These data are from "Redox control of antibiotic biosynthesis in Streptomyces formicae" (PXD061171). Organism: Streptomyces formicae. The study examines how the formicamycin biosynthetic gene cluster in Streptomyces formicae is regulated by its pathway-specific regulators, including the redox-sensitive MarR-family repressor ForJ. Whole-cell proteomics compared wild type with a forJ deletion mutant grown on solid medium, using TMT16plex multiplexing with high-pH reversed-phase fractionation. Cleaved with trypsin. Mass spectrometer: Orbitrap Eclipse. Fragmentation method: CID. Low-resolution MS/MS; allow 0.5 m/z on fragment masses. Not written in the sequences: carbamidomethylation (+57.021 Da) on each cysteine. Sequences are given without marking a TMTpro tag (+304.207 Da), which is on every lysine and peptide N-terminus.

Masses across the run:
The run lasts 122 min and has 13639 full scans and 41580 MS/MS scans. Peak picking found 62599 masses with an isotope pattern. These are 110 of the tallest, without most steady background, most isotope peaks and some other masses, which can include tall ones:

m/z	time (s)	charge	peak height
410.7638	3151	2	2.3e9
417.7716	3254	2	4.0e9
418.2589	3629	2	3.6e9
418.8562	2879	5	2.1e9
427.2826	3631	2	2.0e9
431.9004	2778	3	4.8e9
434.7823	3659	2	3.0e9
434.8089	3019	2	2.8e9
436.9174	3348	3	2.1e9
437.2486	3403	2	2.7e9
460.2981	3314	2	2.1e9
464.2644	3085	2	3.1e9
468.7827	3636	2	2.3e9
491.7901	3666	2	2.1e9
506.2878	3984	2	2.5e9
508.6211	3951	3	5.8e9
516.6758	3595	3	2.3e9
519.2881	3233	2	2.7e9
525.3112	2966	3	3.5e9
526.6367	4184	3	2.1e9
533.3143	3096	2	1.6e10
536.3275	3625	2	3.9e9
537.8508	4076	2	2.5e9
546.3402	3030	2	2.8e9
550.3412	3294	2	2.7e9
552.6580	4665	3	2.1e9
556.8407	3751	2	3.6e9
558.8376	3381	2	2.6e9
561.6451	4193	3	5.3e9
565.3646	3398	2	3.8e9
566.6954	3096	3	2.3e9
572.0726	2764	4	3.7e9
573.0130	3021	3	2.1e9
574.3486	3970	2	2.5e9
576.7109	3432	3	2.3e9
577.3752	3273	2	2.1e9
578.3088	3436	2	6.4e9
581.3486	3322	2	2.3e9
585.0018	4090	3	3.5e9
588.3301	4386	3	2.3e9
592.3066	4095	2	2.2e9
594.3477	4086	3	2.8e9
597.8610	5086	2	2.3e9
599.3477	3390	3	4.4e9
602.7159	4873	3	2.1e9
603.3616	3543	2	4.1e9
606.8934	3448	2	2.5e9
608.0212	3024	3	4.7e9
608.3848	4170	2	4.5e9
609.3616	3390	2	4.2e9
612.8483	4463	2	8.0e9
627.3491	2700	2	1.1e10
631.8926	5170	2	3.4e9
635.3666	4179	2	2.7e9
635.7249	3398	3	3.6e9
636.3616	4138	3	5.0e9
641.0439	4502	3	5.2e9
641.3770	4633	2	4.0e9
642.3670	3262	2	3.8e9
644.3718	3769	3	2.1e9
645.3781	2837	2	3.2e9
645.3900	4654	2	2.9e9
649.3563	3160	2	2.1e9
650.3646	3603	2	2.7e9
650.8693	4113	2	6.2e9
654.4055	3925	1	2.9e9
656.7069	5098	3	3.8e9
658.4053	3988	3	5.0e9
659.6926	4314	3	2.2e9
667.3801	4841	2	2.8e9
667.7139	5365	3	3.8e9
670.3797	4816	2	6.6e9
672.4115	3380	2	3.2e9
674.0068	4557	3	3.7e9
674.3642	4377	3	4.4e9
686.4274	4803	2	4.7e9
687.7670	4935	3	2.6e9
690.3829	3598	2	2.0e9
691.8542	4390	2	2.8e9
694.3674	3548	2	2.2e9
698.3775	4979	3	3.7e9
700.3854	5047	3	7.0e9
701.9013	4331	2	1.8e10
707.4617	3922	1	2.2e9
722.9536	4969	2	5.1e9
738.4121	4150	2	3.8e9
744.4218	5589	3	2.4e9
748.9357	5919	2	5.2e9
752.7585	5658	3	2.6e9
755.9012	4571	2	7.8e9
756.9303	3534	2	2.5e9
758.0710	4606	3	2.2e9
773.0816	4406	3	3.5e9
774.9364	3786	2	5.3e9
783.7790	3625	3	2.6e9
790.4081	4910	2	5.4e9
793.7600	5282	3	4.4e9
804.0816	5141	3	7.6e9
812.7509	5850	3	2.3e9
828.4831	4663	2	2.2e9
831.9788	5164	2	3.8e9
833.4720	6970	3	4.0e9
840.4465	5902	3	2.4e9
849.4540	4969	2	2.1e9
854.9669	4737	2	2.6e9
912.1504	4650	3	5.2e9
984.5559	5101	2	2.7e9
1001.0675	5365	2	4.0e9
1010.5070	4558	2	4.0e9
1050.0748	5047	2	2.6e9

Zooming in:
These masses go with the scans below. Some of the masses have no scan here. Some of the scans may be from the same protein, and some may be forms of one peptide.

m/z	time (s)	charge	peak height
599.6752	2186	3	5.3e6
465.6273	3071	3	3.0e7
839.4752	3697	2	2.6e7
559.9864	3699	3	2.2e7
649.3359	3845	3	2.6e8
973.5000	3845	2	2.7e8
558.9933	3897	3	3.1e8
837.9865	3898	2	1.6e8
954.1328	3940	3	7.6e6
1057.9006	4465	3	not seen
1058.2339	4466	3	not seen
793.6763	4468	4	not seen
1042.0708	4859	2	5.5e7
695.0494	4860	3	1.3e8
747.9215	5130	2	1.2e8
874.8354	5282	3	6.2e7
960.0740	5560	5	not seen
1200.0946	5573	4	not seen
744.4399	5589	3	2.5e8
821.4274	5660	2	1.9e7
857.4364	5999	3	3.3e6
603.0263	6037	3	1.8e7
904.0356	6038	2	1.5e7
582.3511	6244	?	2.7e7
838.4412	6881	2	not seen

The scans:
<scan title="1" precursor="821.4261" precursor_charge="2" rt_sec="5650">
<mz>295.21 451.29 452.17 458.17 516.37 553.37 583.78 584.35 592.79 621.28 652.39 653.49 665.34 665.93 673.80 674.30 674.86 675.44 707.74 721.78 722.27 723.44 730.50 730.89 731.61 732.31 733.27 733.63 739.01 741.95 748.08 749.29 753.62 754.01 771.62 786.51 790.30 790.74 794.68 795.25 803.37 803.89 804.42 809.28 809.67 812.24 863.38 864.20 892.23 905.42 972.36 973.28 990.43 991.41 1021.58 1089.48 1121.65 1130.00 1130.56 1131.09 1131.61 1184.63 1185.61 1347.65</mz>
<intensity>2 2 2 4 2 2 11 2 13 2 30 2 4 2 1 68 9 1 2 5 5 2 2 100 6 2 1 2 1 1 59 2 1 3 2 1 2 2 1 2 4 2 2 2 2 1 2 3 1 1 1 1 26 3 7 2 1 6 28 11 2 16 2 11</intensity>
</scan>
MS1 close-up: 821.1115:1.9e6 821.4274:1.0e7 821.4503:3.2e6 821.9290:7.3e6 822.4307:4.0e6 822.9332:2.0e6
Peaks accounted for: 295.21 (y2+), 458.17 (y3+), 621.28 (y4+), 652.39 (b3+), 653.49 (b3+ M+1), 722.27 (y5+), 723.44 (y5+ M+1), 863.38 (b5+), 990.43 (y8+), 991.41 (y8+ M+1), 1021.58 (b7+), 1184.63 (b8+), 1185.61 (b8+ M+1), 1347.65 (b9+)
Proposed peptides:
1. FTVPNGTYYLY - 99%
From: SD-repeat containing protein B domain-containing protein (KY5_0206c, A0A291Q152)

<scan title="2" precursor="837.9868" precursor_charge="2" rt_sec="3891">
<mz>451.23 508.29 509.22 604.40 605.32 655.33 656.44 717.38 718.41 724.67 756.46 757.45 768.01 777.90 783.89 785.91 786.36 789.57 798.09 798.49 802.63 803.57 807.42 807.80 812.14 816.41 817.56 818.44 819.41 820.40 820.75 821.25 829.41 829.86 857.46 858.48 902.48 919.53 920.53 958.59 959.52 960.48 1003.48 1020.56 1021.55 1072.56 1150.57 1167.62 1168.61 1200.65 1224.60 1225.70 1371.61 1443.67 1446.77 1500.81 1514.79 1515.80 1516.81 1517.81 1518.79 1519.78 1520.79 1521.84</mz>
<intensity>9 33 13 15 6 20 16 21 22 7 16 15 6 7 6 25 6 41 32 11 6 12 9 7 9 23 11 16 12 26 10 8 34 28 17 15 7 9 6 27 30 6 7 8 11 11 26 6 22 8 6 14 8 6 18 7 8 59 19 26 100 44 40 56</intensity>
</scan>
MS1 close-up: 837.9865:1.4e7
Peaks accounted for: 451.23 (y1+), 508.29 (y2+), 509.22 (y2+ M+1), 604.40 (b3+), 605.32 (b3+ M+1), 655.33 (y3+), 717.38 (b4+), 756.46 (y4+), 818.44 (b5+), 829.41 (precursor-H2O++), 857.46 (y5+), 902.48 (b6-NH3+), 919.53 (b6+), 920.53 (b6+ M+1), 958.59 (y6+), 1003.48 (b7-NH3+), 1020.56 (b7+), 1150.57 (b8-NH3+), 1167.62 (b8+), 1224.60 (b9+)
Proposed peptides:
1. GNQLTTTFGK - 99%
From: SD-repeat containing protein B domain-containing protein (KY5_0206c, A0A291Q152)

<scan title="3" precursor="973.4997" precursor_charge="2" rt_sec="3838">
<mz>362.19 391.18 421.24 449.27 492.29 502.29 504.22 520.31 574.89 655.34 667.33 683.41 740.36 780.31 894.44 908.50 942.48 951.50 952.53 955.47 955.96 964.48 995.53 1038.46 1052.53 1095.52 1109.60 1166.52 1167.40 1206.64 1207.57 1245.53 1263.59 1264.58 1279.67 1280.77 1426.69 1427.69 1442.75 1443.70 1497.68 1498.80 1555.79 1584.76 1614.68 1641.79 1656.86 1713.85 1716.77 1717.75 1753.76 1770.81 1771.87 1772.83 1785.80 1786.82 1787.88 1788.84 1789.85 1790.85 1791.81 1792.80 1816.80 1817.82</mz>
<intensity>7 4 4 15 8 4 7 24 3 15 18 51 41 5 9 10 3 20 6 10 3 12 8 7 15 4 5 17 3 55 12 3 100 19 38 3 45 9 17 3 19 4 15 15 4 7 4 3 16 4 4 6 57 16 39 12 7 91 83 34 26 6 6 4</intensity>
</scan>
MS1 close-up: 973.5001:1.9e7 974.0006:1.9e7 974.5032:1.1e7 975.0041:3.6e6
Peaks accounted for: 362.19 (b1+), 391.18 (y3+), 421.24 (a2+), 449.27 (b2+), 492.29 (a3+), 502.29 (b3-H2O+), 504.22 (y4+), 520.31 (b3+), 655.34 (a4+), 667.33 (y5+), 683.41 (b4+), 740.36 (b5+), 780.31 (y6+), 894.44 (b7+), 908.50 (y8+), 951.50 (b8+), 952.53 (b8+ M+1), 964.48 (precursor-H2O++), 995.53 (y9+), 1038.46 (b9+), 1052.53 (y10+), 1095.52 (b10+), 1109.60 (y11+), 1166.52 (b11+), 1167.40 (b11+ M+1), 1206.64 (y12+), 1207.57 (y12+ M+1), 1245.53 (y13-H2O+), 1263.59 (y13+), 1264.58 (y13+ M+1), 1279.67 (b12+), 1280.77 (b12+ M+1), 1426.69 (y14+), 1427.69 (y14+ M+1), 1442.75 (b13+), 1443.70 (b13+ M+1), 1497.68 (y15+), 1498.80 (y15+ M+1), 1555.79 (b14+), 1584.76 (y16+), 1656.86 (b15+), 1753.76 (b16-H2O+), 1771.87 (b16+), 1772.83 (b16+ M+1)
Proposed peptides:
1. GSAYGPGGSGAIYLTDR - 99%
From: SD-repeat containing protein B domain-containing protein (KY5_0206c, A0A291Q152)

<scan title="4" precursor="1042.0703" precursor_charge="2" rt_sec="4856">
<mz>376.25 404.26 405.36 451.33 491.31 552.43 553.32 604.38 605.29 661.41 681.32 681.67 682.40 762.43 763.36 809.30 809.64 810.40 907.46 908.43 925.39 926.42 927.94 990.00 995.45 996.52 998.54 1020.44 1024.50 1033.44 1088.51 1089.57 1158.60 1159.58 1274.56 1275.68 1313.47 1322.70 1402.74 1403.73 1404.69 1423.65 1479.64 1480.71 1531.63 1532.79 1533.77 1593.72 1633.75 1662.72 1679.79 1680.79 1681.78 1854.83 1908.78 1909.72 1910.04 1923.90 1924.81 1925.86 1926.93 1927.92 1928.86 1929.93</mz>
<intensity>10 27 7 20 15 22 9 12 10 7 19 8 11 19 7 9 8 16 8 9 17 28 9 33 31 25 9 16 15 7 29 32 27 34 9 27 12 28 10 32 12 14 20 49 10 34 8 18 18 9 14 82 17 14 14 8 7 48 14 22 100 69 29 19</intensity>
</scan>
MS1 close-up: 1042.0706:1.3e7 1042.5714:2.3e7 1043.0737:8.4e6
Peaks accounted for: 376.25 (a1+), 404.26 (b1+), 405.36 (b1+ M+1), 451.33 (y1+), 491.31 (b2+), 552.43 (y2+), 553.32 (y2+ M+1), 604.38 (b3+), 661.41 (b4+), 681.32 (y3+), 762.43 (b5+), 763.36 (b5+ M+1), 809.30 (y4+), 907.46 (b6-H2O+), 925.39 (b6+), 995.45 (y5+), 996.52 (y5+ M+1), 1088.51 (b7+), 1158.60 (y6+), 1274.56 (b8+), 1402.74 (b9+), 1479.64 (y9+), 1531.63 (b10+), 1662.72 (y11-NH3+), 1679.79 (y11+)
Proposed peptides:
1. VSLGTYYWQETK - 99%
From: SD-repeat containing protein B domain-containing protein (KY5_0206c, A0A291Q152)

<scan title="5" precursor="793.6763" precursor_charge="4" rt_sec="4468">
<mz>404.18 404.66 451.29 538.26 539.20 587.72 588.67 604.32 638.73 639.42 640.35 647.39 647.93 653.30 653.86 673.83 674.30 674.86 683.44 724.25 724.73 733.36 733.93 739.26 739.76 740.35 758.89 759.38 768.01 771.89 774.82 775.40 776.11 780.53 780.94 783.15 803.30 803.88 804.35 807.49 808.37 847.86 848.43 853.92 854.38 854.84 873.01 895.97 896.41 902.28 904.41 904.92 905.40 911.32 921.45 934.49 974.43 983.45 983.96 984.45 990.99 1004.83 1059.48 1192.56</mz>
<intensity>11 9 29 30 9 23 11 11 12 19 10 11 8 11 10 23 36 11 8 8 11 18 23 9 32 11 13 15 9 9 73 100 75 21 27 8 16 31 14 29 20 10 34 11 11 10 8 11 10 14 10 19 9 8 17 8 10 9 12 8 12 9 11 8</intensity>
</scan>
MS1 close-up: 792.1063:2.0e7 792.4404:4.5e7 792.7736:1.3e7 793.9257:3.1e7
Peaks accounted for: 404.18 (y5++), 451.29 (y1+), 538.26 (y2+), 539.20 (y2+ M+1), 639.42 (y3+), 640.35 (y3+ M+1), 775.40 (y13++), 803.88 (y14++), 807.49 (y5+), 848.43 (b15++), 853.92 (y15++), 904.41 (y16++ or y6-NH3+), 921.45 (y6+), 983.96 (b18++), 990.99 (y18++), 1192.56 (b9+)
Proposed peptides:
1. LTDDAGTTITATTGAN[+0.9840]GVATLNPATSK - 75%
2. none of these - 25%
From: SD-repeat containing protein B domain-containing protein (KY5_0206c, A0A291Q152), if the peptide is right

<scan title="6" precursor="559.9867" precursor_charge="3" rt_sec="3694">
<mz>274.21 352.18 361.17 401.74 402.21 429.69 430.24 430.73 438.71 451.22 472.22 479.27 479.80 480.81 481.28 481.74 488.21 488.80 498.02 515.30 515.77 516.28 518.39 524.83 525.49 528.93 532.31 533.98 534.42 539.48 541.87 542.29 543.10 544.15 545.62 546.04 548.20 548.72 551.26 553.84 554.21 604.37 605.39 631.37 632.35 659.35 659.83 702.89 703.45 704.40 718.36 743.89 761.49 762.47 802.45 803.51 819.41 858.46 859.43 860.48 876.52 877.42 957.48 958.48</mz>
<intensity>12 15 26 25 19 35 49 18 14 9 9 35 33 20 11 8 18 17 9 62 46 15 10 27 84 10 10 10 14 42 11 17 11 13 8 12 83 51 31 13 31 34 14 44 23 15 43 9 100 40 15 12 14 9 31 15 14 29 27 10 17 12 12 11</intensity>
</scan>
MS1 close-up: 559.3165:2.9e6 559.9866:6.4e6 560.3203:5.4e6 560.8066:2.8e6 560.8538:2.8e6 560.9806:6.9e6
Peaks accounted for: 274.21 (y2+), 361.17 (y3+), 438.71 (y9++), 481.28 (b7++), 488.21 (y10++), 515.30 (b8-H2O++), 554.21 (precursor-H2O+++), 604.37 (b3+), 605.39 (b3+ M+1), 631.37 (y6+), 632.35 (y6+ M+1), 659.83 (b11++), 702.89 (b12++), 703.45 (b4+), 704.40 (b4+ M+1), 718.36 (y7+), 802.45 (b5+), 803.51 (b5+ M+1), 819.41 (y8+), 876.52 (y9+), 877.42 (y9+ M+1)
Proposed peptides:
1. EGLVVGTSGNVSVR - 99%
From: Ribulose-5-phosphate 4-epimerase-related epimerase and aldolase (KY5_1763c, A0A291Q4W4)

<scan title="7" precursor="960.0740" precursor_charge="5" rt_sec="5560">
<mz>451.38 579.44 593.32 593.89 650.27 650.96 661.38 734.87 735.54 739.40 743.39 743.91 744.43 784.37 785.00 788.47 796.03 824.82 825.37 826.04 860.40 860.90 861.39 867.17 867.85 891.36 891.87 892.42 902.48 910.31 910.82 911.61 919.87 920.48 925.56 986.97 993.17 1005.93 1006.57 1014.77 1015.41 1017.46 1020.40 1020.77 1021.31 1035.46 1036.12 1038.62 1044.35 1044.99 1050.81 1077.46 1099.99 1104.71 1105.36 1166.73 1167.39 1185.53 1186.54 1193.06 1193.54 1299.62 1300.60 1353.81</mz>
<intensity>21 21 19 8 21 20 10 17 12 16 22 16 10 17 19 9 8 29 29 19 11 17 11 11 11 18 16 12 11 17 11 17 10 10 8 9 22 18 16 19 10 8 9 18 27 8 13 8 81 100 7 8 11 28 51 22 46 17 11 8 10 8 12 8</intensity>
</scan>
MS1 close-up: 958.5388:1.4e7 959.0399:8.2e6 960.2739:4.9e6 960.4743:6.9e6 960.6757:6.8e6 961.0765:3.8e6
Peaks accounted for: 451.38 (y1+), 579.44 (y2+), 593.32 (y7++), 739.40 (y3+), 743.39 (y9++), 788.47 (b5+), 902.48 (y4+), 1017.46 (y5+), 1077.46 (y23+++), 1185.53 (y7+), 1186.54 (y7+ M+1), 1193.06 (b18++), 1299.62 (y8+)
Proposed peptides:
1. APDSLSSTEEFVDVGGGKDVEFTTAYWNPADYCQK - 99%
From: SD-repeat containing protein B domain-containing protein (KY5_0206c, A0A291Q152)

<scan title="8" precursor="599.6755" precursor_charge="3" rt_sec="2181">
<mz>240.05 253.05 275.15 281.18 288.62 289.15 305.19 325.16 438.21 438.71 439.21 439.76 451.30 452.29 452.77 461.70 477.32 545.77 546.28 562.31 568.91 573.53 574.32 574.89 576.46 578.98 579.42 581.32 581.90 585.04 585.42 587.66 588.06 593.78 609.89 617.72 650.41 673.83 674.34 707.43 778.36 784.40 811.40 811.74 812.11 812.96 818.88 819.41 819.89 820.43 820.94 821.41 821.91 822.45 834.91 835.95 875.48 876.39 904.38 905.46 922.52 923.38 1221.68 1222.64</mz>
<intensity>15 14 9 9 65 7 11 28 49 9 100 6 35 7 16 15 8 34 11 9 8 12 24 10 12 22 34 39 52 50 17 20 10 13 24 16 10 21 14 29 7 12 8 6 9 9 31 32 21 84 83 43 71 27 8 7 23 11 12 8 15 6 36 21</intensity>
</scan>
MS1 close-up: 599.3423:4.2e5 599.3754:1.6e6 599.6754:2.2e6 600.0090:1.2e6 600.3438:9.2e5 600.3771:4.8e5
Peaks accounted for: 288.62 (b2++), 438.21 (y6++), 451.30 (y1+), 452.29 (y1+ M+1), 452.77 (b6-H2O++), 461.70 (b6++), 545.77 (b8++), 562.31 (y2-NH3+), 576.46 (b2+), 579.42 (y2+), 593.78 (precursor-H2O+++), 609.89 (b10++), 650.41 (y3+), 673.83 (b11++), 707.43 (y4+), 778.36 (y5+), 875.48 (y6+), 876.39 (y6+ M+1), 922.52 (b6+), 923.38 (b6+ M+1), 1221.68 (y10+), 1222.64 (y10+ M+1)
Proposed peptides:
1. RDGSTTPAGAQK - 99%
From: SD-repeat containing protein B domain-containing protein (KY5_0206c, A0A291Q152)

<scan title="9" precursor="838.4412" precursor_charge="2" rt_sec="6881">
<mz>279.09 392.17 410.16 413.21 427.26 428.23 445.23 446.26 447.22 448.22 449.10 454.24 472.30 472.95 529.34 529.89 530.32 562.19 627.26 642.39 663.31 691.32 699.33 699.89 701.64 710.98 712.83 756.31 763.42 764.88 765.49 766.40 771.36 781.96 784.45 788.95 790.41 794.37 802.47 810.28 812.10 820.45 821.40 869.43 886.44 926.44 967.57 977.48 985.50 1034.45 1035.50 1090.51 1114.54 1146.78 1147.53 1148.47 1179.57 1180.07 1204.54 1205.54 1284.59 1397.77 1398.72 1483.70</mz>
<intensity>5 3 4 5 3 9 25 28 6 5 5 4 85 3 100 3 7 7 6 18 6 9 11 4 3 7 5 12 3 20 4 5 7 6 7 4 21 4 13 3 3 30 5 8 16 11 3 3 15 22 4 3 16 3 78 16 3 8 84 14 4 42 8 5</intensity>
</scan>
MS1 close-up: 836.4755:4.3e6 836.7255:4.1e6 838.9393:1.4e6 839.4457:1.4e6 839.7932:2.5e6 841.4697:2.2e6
Peaks accounted for: none made
Proposed peptides: no reliable match

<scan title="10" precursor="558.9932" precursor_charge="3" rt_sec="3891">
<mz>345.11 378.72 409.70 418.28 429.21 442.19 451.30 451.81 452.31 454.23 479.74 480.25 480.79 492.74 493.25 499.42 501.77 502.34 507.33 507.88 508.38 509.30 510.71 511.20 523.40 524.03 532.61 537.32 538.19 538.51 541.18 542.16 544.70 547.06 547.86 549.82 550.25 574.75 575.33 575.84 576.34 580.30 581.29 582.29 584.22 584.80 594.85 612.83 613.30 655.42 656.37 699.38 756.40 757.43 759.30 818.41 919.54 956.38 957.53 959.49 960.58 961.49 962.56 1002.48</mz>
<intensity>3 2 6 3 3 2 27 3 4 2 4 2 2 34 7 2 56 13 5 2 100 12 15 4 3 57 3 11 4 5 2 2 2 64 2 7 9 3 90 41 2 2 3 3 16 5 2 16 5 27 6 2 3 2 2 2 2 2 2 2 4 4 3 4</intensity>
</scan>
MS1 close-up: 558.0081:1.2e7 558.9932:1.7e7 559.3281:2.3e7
Same neutral mass as scan 2, in a different charge state and at about the same time. The peaks in common include scan 2's b5+, b6+, y1+, y2+, y3+ and y4+.
Peaks accounted for: 451.30 (y1+), 479.74 (y6++), 501.77 (b7-H2O++), 508.38 (y2+), 509.30 (y2+ M+1), 510.71 (b7++), 575.33 (b8-H2O++), 584.22 (b8++), 612.83 (b9++), 655.42 (y3+), 656.37 (y3+ M+1), 699.38 (b4-H2O+), 756.40 (y4+), 818.41 (b5+), 919.54 (b6+)
Proposed peptides:
1. GNQLTTTFGK - 99%
From: SD-repeat containing protein B domain-containing protein (KY5_0206c, A0A291Q152)

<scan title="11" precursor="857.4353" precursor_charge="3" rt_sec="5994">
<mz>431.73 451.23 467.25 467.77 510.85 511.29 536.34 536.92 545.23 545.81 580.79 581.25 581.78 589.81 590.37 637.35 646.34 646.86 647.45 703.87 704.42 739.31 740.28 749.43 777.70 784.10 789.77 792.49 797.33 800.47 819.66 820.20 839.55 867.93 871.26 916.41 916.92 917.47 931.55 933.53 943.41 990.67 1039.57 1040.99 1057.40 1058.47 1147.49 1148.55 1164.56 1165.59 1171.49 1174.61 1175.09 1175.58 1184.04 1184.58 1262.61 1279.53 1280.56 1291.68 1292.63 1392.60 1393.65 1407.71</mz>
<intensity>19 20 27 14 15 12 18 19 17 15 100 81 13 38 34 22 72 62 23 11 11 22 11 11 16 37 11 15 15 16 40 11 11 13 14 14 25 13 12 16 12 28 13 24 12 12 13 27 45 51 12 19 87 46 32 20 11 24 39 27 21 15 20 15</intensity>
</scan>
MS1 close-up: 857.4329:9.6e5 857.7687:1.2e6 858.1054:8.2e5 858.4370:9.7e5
Peaks accounted for: 589.81 (b9++), 646.34 (b10++), 703.87 (b11++), 739.31 (y7+), 740.28 (y7+ M+1), 749.43 (b4+), 916.92 (b16++), 933.53 (b6+), 1040.99 (b18++), 1148.55 (b21++), 1164.56 (y12+), 1174.61 (b22-H2O++), 1184.04 (b22++), 1279.53 (y13+), 1291.68 (b10+), 1292.63 (b10+ M+1), 1392.60 (y14+)
Proposed peptides:
1. VEDTIASSAIDPSGAIFTGGTAW - 90%
From: SD-repeat containing protein B domain-containing protein (KY5_0206c, A0A291Q152)

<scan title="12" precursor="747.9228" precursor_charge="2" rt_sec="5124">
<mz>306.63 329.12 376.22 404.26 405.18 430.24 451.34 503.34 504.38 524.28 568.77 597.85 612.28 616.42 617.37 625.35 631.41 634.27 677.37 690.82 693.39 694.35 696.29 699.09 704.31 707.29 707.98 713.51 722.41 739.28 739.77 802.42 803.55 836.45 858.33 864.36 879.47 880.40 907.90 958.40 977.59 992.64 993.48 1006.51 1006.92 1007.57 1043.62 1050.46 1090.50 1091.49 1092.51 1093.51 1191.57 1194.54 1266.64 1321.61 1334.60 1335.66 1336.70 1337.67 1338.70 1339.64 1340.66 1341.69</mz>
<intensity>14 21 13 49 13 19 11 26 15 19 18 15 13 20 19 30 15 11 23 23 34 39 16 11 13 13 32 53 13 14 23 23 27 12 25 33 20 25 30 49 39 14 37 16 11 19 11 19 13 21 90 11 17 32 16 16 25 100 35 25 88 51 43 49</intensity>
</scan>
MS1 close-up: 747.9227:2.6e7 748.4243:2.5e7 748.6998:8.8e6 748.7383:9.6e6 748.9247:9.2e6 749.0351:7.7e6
Peaks accounted for: 376.22 (a1+), 404.26 (b1+), 405.18 (b1+ M+1), 503.34 (b2+), 616.42 (b3+), 693.39 (y5+), 802.42 (b5+), 879.47 (y7+), 992.64 (y8+), 1006.51 (b7+), 1091.49 (y9+)
Proposed peptides:
1. VVLGEGFWQR - 90%
From: Methyltransferase domain-containing protein (KY5_2294, A0A291Q6T1)

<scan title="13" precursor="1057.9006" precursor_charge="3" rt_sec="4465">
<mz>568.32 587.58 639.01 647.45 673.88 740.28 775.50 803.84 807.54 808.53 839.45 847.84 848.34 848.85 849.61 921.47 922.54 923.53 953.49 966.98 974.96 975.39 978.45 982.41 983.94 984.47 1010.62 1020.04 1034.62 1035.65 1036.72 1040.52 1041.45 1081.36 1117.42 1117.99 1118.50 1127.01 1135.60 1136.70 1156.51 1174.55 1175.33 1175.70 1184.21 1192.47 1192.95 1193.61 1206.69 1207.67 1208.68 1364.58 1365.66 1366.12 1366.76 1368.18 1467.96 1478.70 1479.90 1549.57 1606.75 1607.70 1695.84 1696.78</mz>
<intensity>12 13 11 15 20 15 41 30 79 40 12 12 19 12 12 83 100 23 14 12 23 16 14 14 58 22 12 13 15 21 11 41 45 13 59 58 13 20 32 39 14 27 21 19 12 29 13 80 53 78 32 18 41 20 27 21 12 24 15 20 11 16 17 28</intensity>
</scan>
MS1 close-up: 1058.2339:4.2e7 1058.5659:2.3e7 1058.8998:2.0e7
Peaks accounted for: 568.32 (y8++), 647.45 (b10++), 803.84 (y14++ or b14-H2O++), 807.54 (y5+), 808.53 (y5+ M+1), 847.84 (b15++), 921.47 (y6+), 978.45 (b7+), 983.94 (b18++), 1034.62 (y7+), 1135.60 (y8+), 1192.47 (b9+), 1206.69 (y9+), 1364.58 (b11+)
Proposed peptides:
1. LTDDAGTTITATTGAN[+0.9840]GVATLNPATSK - 60%
2. none of these - 40%
From: SD-repeat containing protein B domain-containing protein (KY5_0206c, A0A291Q152), if the peptide is right

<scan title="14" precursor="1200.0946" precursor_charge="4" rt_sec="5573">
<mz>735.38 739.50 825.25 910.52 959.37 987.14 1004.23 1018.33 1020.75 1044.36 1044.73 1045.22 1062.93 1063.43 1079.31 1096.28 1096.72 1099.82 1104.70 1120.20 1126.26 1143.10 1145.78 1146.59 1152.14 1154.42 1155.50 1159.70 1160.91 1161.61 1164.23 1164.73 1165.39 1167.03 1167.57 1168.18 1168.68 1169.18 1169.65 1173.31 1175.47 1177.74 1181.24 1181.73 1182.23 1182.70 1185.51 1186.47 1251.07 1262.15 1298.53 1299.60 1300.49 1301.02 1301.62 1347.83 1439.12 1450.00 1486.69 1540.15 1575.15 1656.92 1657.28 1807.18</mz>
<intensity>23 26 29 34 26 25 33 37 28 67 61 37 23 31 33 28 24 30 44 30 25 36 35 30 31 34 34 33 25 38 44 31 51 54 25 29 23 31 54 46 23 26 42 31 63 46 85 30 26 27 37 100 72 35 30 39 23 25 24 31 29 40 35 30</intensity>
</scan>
Peaks accounted for: 739.50 (y3+), 825.25 (y10++), 987.14 (y20+++), 1063.43 (b8+), 1099.82 (y15++), 1167.57 (y7-H2O+), 1185.51 (y7+), 1186.47 (y7+ M+1), 1251.07 (b19++), 1299.60 (y8+), 1300.49 (y8+ M+1), 1575.15 (b25++)
Proposed peptides:
1. APDSLSSTEEFVDVGGGKDVEFTTAYWNPADYCQK with an M+1 precursor - 80%
2. none of these - 20%
From: SD-repeat containing protein B domain-containing protein (KY5_0206c, A0A291Q152), if the peptide is right

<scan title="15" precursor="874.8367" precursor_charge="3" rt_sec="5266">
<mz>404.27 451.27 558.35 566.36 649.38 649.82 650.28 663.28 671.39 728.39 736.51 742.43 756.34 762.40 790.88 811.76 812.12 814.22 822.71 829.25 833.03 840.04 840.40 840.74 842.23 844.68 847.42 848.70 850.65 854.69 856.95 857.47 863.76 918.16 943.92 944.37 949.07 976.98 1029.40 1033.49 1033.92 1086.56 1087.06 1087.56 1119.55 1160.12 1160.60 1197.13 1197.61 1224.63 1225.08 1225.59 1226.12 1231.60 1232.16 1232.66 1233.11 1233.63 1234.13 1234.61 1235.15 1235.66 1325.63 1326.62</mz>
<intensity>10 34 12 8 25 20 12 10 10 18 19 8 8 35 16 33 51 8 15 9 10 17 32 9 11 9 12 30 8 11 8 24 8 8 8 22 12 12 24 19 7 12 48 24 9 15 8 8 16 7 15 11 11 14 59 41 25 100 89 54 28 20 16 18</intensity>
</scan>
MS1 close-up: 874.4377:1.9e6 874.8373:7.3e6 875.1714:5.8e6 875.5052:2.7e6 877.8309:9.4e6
Peaks accounted for: 451.27 (y1+), 558.35 (b3+), 566.36 (y2+), 649.38 (y6++), 663.28 (b10++), 671.39 (b4+), 736.51 (y4+), 742.43 (y8++), 847.42 (y5-H2O+), 944.37 (b12++), 976.98 (y12++), 1029.40 (b14++), 1033.49 (y13++), 1087.06 (b15++), 1325.63 (b10+)
Proposed peptides:
1. PGVLYSAFADKEGLDK - 80%
2. none of these - 20%
From: SD-repeat containing protein B domain-containing protein (KY5_0206c, A0A291Q152), if the peptide is right

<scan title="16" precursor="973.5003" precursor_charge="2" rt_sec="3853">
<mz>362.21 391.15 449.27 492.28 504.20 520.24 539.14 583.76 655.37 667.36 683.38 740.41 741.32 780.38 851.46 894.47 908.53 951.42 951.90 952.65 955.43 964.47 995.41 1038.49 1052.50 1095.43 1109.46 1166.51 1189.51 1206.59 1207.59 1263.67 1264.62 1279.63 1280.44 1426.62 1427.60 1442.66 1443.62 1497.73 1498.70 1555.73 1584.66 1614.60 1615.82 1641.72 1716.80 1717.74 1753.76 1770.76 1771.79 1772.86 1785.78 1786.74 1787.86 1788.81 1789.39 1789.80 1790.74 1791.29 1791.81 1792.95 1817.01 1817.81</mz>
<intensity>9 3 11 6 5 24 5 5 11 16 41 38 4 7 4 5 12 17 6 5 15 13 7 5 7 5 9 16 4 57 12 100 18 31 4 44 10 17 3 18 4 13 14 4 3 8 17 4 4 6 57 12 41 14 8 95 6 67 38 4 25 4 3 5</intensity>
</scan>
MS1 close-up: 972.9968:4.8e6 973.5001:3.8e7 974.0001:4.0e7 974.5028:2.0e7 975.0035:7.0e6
The same precursor as scan 3 and at about the same time. Recurring here: that scan's y9+, y10+, y11+, y12+, y13+, y14+, y15+ and y16+.
Peaks accounted for: 362.21 (b1+), 391.15 (y3+), 449.27 (b2+), 492.28 (a3+), 504.20 (y4+), 520.24 (b3+), 655.37 (a4+), 667.36 (y5+), 683.38 (b4+), 740.41 (b5+), 741.32 (b5+ M+1), 780.38 (y6+), 851.46 (y7+), 894.47 (b7+), 908.53 (y8+), 951.42 (b8+), 964.47 (precursor-H2O++), 995.41 (y9+), 1038.49 (b9+), 1052.50 (y10+), 1095.43 (b10+), 1109.46 (y11+), 1166.51 (b11+), 1189.51 (y12-NH3+), 1206.59 (y12+), 1207.59 (y12+ M+1), 1263.67 (y13+), 1264.62 (y13+ M+1), 1279.63 (b12+), 1280.44 (b12+ M+1), 1426.62 (y14+), 1427.60 (y14+ M+1), 1442.66 (b13+), 1443.62 (b13+ M+1), 1497.73 (y15+), 1498.70 (y15+ M+1), 1555.73 (b14+), 1584.66 (y16+), 1753.76 (b16-H2O+), 1771.79 (b16+), 1772.86 (b16+ M+1)
Proposed peptides:
1. GSAYGPGGSGAIYLTDR - 99%
From: SD-repeat containing protein B domain-containing protein (KY5_0206c, A0A291Q152)

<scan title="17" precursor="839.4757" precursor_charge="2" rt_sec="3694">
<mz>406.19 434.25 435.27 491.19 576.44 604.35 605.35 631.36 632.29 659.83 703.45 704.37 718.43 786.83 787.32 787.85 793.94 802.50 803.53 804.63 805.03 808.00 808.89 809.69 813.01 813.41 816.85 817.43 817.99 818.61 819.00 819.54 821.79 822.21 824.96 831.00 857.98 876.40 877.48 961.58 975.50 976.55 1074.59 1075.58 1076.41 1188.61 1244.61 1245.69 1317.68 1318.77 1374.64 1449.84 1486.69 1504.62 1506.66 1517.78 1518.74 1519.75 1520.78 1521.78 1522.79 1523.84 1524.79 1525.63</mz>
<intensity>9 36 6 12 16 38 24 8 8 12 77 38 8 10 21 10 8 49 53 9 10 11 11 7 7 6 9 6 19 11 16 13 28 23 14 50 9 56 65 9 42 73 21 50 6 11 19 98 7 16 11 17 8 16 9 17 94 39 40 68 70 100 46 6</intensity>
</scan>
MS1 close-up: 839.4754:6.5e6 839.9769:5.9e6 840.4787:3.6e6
Same neutral mass as scan 6, at another charge and at about the same time. Recurring here: scan 6's b3+, b4+, b5+, y6+, y7+, y8+ and y9+.
Peaks accounted for: 406.19 (a1+), 434.25 (b1+), 435.27 (b1+ M+1), 491.19 (b2+), 576.44 (a3+), 604.35 (b3+), 631.36 (y6+), 703.45 (b4+), 704.37 (b4+ M+1), 718.43 (y7+), 802.50 (b5+), 819.54 (y8+), 876.40 (y9+), 975.50 (y10+), 1074.59 (y11+), 1244.61 (y13+), 1317.68 (b11+), 1486.69 (b13-NH3+)
Proposed peptides:
1. EGLVVGTSGNVSVR - 99%
From: Ribulose-5-phosphate 4-epimerase-related epimerase and aldolase (KY5_1763c, A0A291Q4W4)

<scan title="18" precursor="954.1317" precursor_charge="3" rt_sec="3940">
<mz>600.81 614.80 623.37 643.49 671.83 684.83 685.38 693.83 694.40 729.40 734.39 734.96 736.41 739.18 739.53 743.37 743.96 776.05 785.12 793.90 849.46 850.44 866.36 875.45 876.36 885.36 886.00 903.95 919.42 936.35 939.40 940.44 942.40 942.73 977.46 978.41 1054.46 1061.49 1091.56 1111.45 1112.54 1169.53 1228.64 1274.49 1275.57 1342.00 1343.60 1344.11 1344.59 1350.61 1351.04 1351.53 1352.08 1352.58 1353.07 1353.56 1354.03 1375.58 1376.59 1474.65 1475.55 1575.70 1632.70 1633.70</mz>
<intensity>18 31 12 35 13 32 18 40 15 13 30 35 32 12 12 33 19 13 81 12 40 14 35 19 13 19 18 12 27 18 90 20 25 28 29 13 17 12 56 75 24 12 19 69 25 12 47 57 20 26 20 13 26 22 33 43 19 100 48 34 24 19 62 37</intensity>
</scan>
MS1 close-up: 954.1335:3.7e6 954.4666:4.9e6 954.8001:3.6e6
Peaks accounted for: 614.80 (b8++), 623.37 (b3+), 643.49 (b9++), 693.83 (b10++), 734.39 (b11-H2O++), 736.41 (b4+), 739.18 (y6+), 743.37 (b11++), 793.90 (b12++), 849.46 (b5+), 850.44 (b5+ M+1), 866.36 (b13-H2O++), 875.45 (b13++), 885.36 (y16++), 903.95 (b14++), 939.40 (y8+), 940.44 (y8+ M+1), 942.73 (y17++), 977.46 (b6+), 978.41 (b6+ M+1), 1054.46 (y9+), 1061.49 (b17++), 1091.56 (b7+), 1111.45 (y10+), 1112.54 (y10+ M+1), 1169.53 (b19++), 1228.64 (b8+), 1274.49 (y11+), 1275.57 (y11+ M+1), 1344.11 (b22++), 1375.58 (y12+), 1376.59 (y12+ M+1), 1474.65 (y13+), 1475.55 (y13+ M+1), 1575.70 (y14+), 1632.70 (y15+), 1633.70 (y15+ M+1)
Proposed peptides:
1. TGCLLQNHGTVTYGDSLSQAYDR - 99%
From: Ribulose-5-phosphate 4-epimerase-related epimerase and aldolase (KY5_1763c, A0A291Q4W4)

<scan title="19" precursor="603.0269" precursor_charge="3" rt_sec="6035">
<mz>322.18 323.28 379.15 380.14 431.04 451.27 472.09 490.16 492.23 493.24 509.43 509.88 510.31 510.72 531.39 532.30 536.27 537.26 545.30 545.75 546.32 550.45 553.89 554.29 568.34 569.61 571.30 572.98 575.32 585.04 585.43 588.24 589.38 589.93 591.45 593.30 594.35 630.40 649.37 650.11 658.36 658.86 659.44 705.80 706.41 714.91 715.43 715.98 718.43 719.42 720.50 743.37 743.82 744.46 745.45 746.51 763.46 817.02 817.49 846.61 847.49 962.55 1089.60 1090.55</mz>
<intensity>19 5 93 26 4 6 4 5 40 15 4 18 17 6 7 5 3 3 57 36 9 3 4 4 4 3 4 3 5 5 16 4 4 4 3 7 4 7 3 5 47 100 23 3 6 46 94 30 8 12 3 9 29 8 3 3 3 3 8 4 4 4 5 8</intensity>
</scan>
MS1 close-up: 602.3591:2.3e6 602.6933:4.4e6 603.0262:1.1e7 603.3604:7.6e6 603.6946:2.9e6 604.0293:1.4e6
Peaks accounted for: 322.18 (y2+), 379.15 (y3+), 380.14 (y3+ M+1), 492.23 (y4+), 493.24 (y4+ M+1), 509.88 (b7++), 531.39 (b2+), 545.30 (b8++), 630.40 (b3+), 658.86 (b10++), 715.43 (b11++), 718.43 (y6+), 743.82 (b12++), 817.02 (b13++), 1089.60 (b8+)
Proposed peptides:
1. IIVDTDGALILGFR - 99%
From: SD-repeat containing protein B domain-containing protein (KY5_0206c, A0A291Q152)

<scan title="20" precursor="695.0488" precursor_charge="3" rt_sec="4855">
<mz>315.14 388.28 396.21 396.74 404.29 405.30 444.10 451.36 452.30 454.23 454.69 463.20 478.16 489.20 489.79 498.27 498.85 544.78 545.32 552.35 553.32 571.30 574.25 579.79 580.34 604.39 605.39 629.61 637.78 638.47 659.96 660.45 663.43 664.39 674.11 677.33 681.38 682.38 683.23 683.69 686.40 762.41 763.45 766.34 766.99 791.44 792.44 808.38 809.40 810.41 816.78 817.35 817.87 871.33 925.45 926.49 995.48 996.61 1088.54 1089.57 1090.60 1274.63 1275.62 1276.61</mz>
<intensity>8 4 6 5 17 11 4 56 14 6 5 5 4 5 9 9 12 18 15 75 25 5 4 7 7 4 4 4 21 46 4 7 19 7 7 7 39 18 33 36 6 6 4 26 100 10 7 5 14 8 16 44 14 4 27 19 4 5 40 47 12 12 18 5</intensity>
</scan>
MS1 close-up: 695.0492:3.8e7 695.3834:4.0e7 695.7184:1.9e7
The same neutral mass as scan 4, in a different charge state and at about the same time. Recurring here: that scan's b6+, b7+, b8+, y1+, y2+, y3+, y4+ and y5+.
Peaks accounted for: 404.29 (b1+), 451.36 (y1+), 452.30 (y1+ M+1), 454.23 (b6-H2O++), 498.27 (y5++), 544.78 (b7++), 552.35 (y2+), 553.32 (y2+ M+1), 579.79 (y6++), 604.39 (b3+), 637.78 (b8++), 663.43 (y3-H2O+), 681.38 (y3+), 682.38 (y3+ M+1), 762.41 (b5+), 766.34 (b10++), 791.44 (y4-H2O+), 809.40 (y4+), 810.41 (y4+ M+1), 817.35 (b11++), 925.45 (b6+), 926.49 (b6+ M+1), 995.48 (y5+), 1088.54 (b7+), 1274.63 (b8+)
Proposed peptides:
1. VSLGTYYWQETK - 99%
From: SD-repeat containing protein B domain-containing protein (KY5_0206c, A0A291Q152)

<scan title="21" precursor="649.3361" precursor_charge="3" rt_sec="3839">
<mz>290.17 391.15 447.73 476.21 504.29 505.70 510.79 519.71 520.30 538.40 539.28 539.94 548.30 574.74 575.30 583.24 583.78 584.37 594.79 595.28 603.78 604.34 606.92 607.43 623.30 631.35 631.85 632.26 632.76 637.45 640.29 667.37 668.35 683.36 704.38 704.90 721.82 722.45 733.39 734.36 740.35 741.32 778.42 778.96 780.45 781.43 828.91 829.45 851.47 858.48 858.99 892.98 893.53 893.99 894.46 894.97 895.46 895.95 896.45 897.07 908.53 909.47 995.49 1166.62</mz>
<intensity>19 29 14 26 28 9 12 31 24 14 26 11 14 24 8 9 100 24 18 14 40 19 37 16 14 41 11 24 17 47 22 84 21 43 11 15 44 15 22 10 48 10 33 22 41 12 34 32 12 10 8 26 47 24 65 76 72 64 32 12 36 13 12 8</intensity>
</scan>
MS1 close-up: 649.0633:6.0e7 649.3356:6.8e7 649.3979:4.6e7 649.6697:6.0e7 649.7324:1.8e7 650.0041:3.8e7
The same neutral mass as scan 16, in a different charge state and at about the same time. Recurring here: scan 16's b11+, y3+, y4+, y5+, y6+, y7+, y8+ and y9+.
Peaks accounted for: 290.17 (y2+), 391.15 (y3+), 476.21 (b8++), 504.29 (y4+), 510.79 (b9-H2O++), 519.71 (b9++), 520.30 (b3+), 539.28 (b10-H2O++), 548.30 (b10++), 583.78 (b11++), 603.78 (y12++), 631.35 (b12-H2O++), 640.29 (b12++), 667.37 (y5+), 668.35 (y5+ M+1), 683.36 (b4+), 704.90 (y14-H2O++), 721.82 (b13++), 740.35 (b5+), 741.32 (b5+ M+1), 778.42 (b14++), 780.45 (y6+), 781.43 (y6+ M+1), 828.91 (b15++), 851.47 (y7+), 894.46 (b7+), 908.53 (y8+), 909.47 (y8+ M+1), 995.49 (y9+), 1166.62 (b11+)
Proposed peptides:
1. GSAYGPGGSGAIYLTDR - 99%
From: SD-repeat containing protein B domain-containing protein (KY5_0206c, A0A291Q152)

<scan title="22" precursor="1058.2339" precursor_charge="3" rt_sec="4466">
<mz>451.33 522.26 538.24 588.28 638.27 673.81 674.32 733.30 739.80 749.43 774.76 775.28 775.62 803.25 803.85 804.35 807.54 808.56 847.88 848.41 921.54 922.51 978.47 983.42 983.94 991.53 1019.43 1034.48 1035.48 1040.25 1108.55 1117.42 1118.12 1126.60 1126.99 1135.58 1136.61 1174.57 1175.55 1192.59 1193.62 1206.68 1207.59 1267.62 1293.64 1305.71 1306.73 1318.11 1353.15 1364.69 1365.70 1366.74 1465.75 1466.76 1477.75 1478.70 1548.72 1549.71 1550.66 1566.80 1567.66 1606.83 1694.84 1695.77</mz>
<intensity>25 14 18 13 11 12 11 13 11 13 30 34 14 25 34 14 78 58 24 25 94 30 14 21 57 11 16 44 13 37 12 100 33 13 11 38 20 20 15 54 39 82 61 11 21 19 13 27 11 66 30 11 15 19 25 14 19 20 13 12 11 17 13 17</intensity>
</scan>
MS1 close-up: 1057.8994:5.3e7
Peaks accounted for: 451.33 (y1+), 538.24 (y2+), 749.43 (b4+), 774.76 (y13++), 803.85 (y14++ or b14-H2O++), 807.54 (y5+), 848.41 (b15++), 921.54 (y6+), 922.51 (y6+ M+1), 978.47 (b7+), 983.94 (b18++), 1019.43 (b19++), 1034.48 (y7+), 1035.48 (y7+ M+1), 1135.58 (y8+), 1136.61 (y8+ M+1), 1192.59 (b9+), 1193.62 (b9+ M+1), 1206.68 (y9+), 1207.59 (y9+ M+1), 1267.62 (b24++), 1293.64 (b10+), 1305.71 (y10+), 1306.73 (y10+ M+1), 1318.11 (b25++ or y25-H2O++), 1364.69 (b11+), 1365.70 (b11+ M+1), 1465.75 (b12+), 1477.75 (y12+), 1478.70 (y12+ M+1), 1548.72 (y13+ or b13-H2O+), 1566.80 (b13+), 1567.66 (b13+ M+1), 1694.84 (b15+), 1695.77 (b15+ M+1)
Proposed peptides:
1. LTDDAGTTITATTGAN[+0.9840]GVATLNPATSK with an M+1 precursor - 90%
From: SD-repeat containing protein B domain-containing protein (KY5_0206c, A0A291Q152)

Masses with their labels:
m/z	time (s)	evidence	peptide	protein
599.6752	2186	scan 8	RDGSTTPAGAQK	SD-repeat containing protein B domain-containing protein (A0A291Q152)
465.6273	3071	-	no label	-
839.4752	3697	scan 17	EGLVVGTSGNVSVR	Ribulose-5-phosphate 4-epimerase-related epimerase and aldolase (A0A291Q4W4)
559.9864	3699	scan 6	EGLVVGTSGNVSVR	Ribulose-5-phosphate 4-epimerase-related epimerase and aldolase (A0A291Q4W4)
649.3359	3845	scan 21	GSAYGPGGSGAIYLTDR	SD-repeat containing protein B domain-containing protein (A0A291Q152)
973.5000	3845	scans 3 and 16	GSAYGPGGSGAIYLTDR	SD-repeat containing protein B domain-containing protein (A0A291Q152)
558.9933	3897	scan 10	GNQLTTTFGK	SD-repeat containing protein B domain-containing protein (A0A291Q152)
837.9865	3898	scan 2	GNQLTTTFGK	SD-repeat containing protein B domain-containing protein (A0A291Q152)
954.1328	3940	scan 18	TGCLLQNHGTVTYGDSLSQAYDR	Ribulose-5-phosphate 4-epimerase-related epimerase and aldolase (A0A291Q4W4)
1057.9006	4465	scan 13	LTDDAGTTITATTGAN[+0.9840]GVATLNPATSK (uncertain)	SD-repeat containing protein B domain-containing protein (A0A291Q152), if the peptide is right
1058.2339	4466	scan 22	LTDDAGTTITATTGAN[+0.9840]GVATLNPATSK with an M+1 precursor	SD-repeat containing protein B domain-containing protein (A0A291Q152)
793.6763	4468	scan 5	LTDDAGTTITATTGAN[+0.9840]GVATLNPATSK (uncertain)	SD-repeat containing protein B domain-containing protein (A0A291Q152), if the peptide is right
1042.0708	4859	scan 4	VSLGTYYWQETK	SD-repeat containing protein B domain-containing protein (A0A291Q152)
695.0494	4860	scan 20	VSLGTYYWQETK	SD-repeat containing protein B domain-containing protein (A0A291Q152)
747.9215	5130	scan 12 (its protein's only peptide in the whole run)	VVLGEGFWQR	Methyltransferase domain-containing protein (A0A291Q6T1) (rests on one peptide)
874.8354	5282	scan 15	PGVLYSAFADKEGLDK (uncertain)	SD-repeat containing protein B domain-containing protein (A0A291Q152), if the peptide is right
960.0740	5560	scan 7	APDSLSSTEEFVDVGGGKDVEFTTAYWNPADYCQK	SD-repeat containing protein B domain-containing protein (A0A291Q152)
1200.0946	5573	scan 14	APDSLSSTEEFVDVGGGKDVEFTTAYWNPADYCQK with an M+1 precursor (uncertain)	SD-repeat containing protein B domain-containing protein (A0A291Q152), if the peptide is right
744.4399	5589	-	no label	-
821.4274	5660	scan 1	FTVPNGTYYLY	SD-repeat containing protein B domain-containing protein (A0A291Q152)
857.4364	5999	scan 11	VEDTIASSAIDPSGAIFTGGTAW	SD-repeat containing protein B domain-containing protein (A0A291Q152)
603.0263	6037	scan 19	IIVDTDGALILGFR	SD-repeat containing protein B domain-containing protein (A0A291Q152)
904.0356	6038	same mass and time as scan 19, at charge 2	IIVDTDGALILGFR	SD-repeat containing protein B domain-containing protein (A0A291Q152)
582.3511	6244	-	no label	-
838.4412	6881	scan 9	no label	-

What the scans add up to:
- Scans 1, 2, 3, 4, 7, 8, 10, 11, 16, 19, 20, 21 and 22: 9 peptides of SD-repeat containing protein B domain-containing protein (KY5_0206c, A0A291Q152). These scans cover residues 79-105, 136-170, 241-257, 449-462, 540-562, 565-586, 794-805 and 900-910 of its 953 residues. Scans 5, 13, 14 and 15 may belong here too.
- Scans 6, 17 and 18: 2 peptides of Ribulose-5-phosphate 4-epimerase-related epimerase and aldolase (KY5_1763c, A0A291Q4W4). These scans cover residues 41-54 and 168-190 of its 235 residues.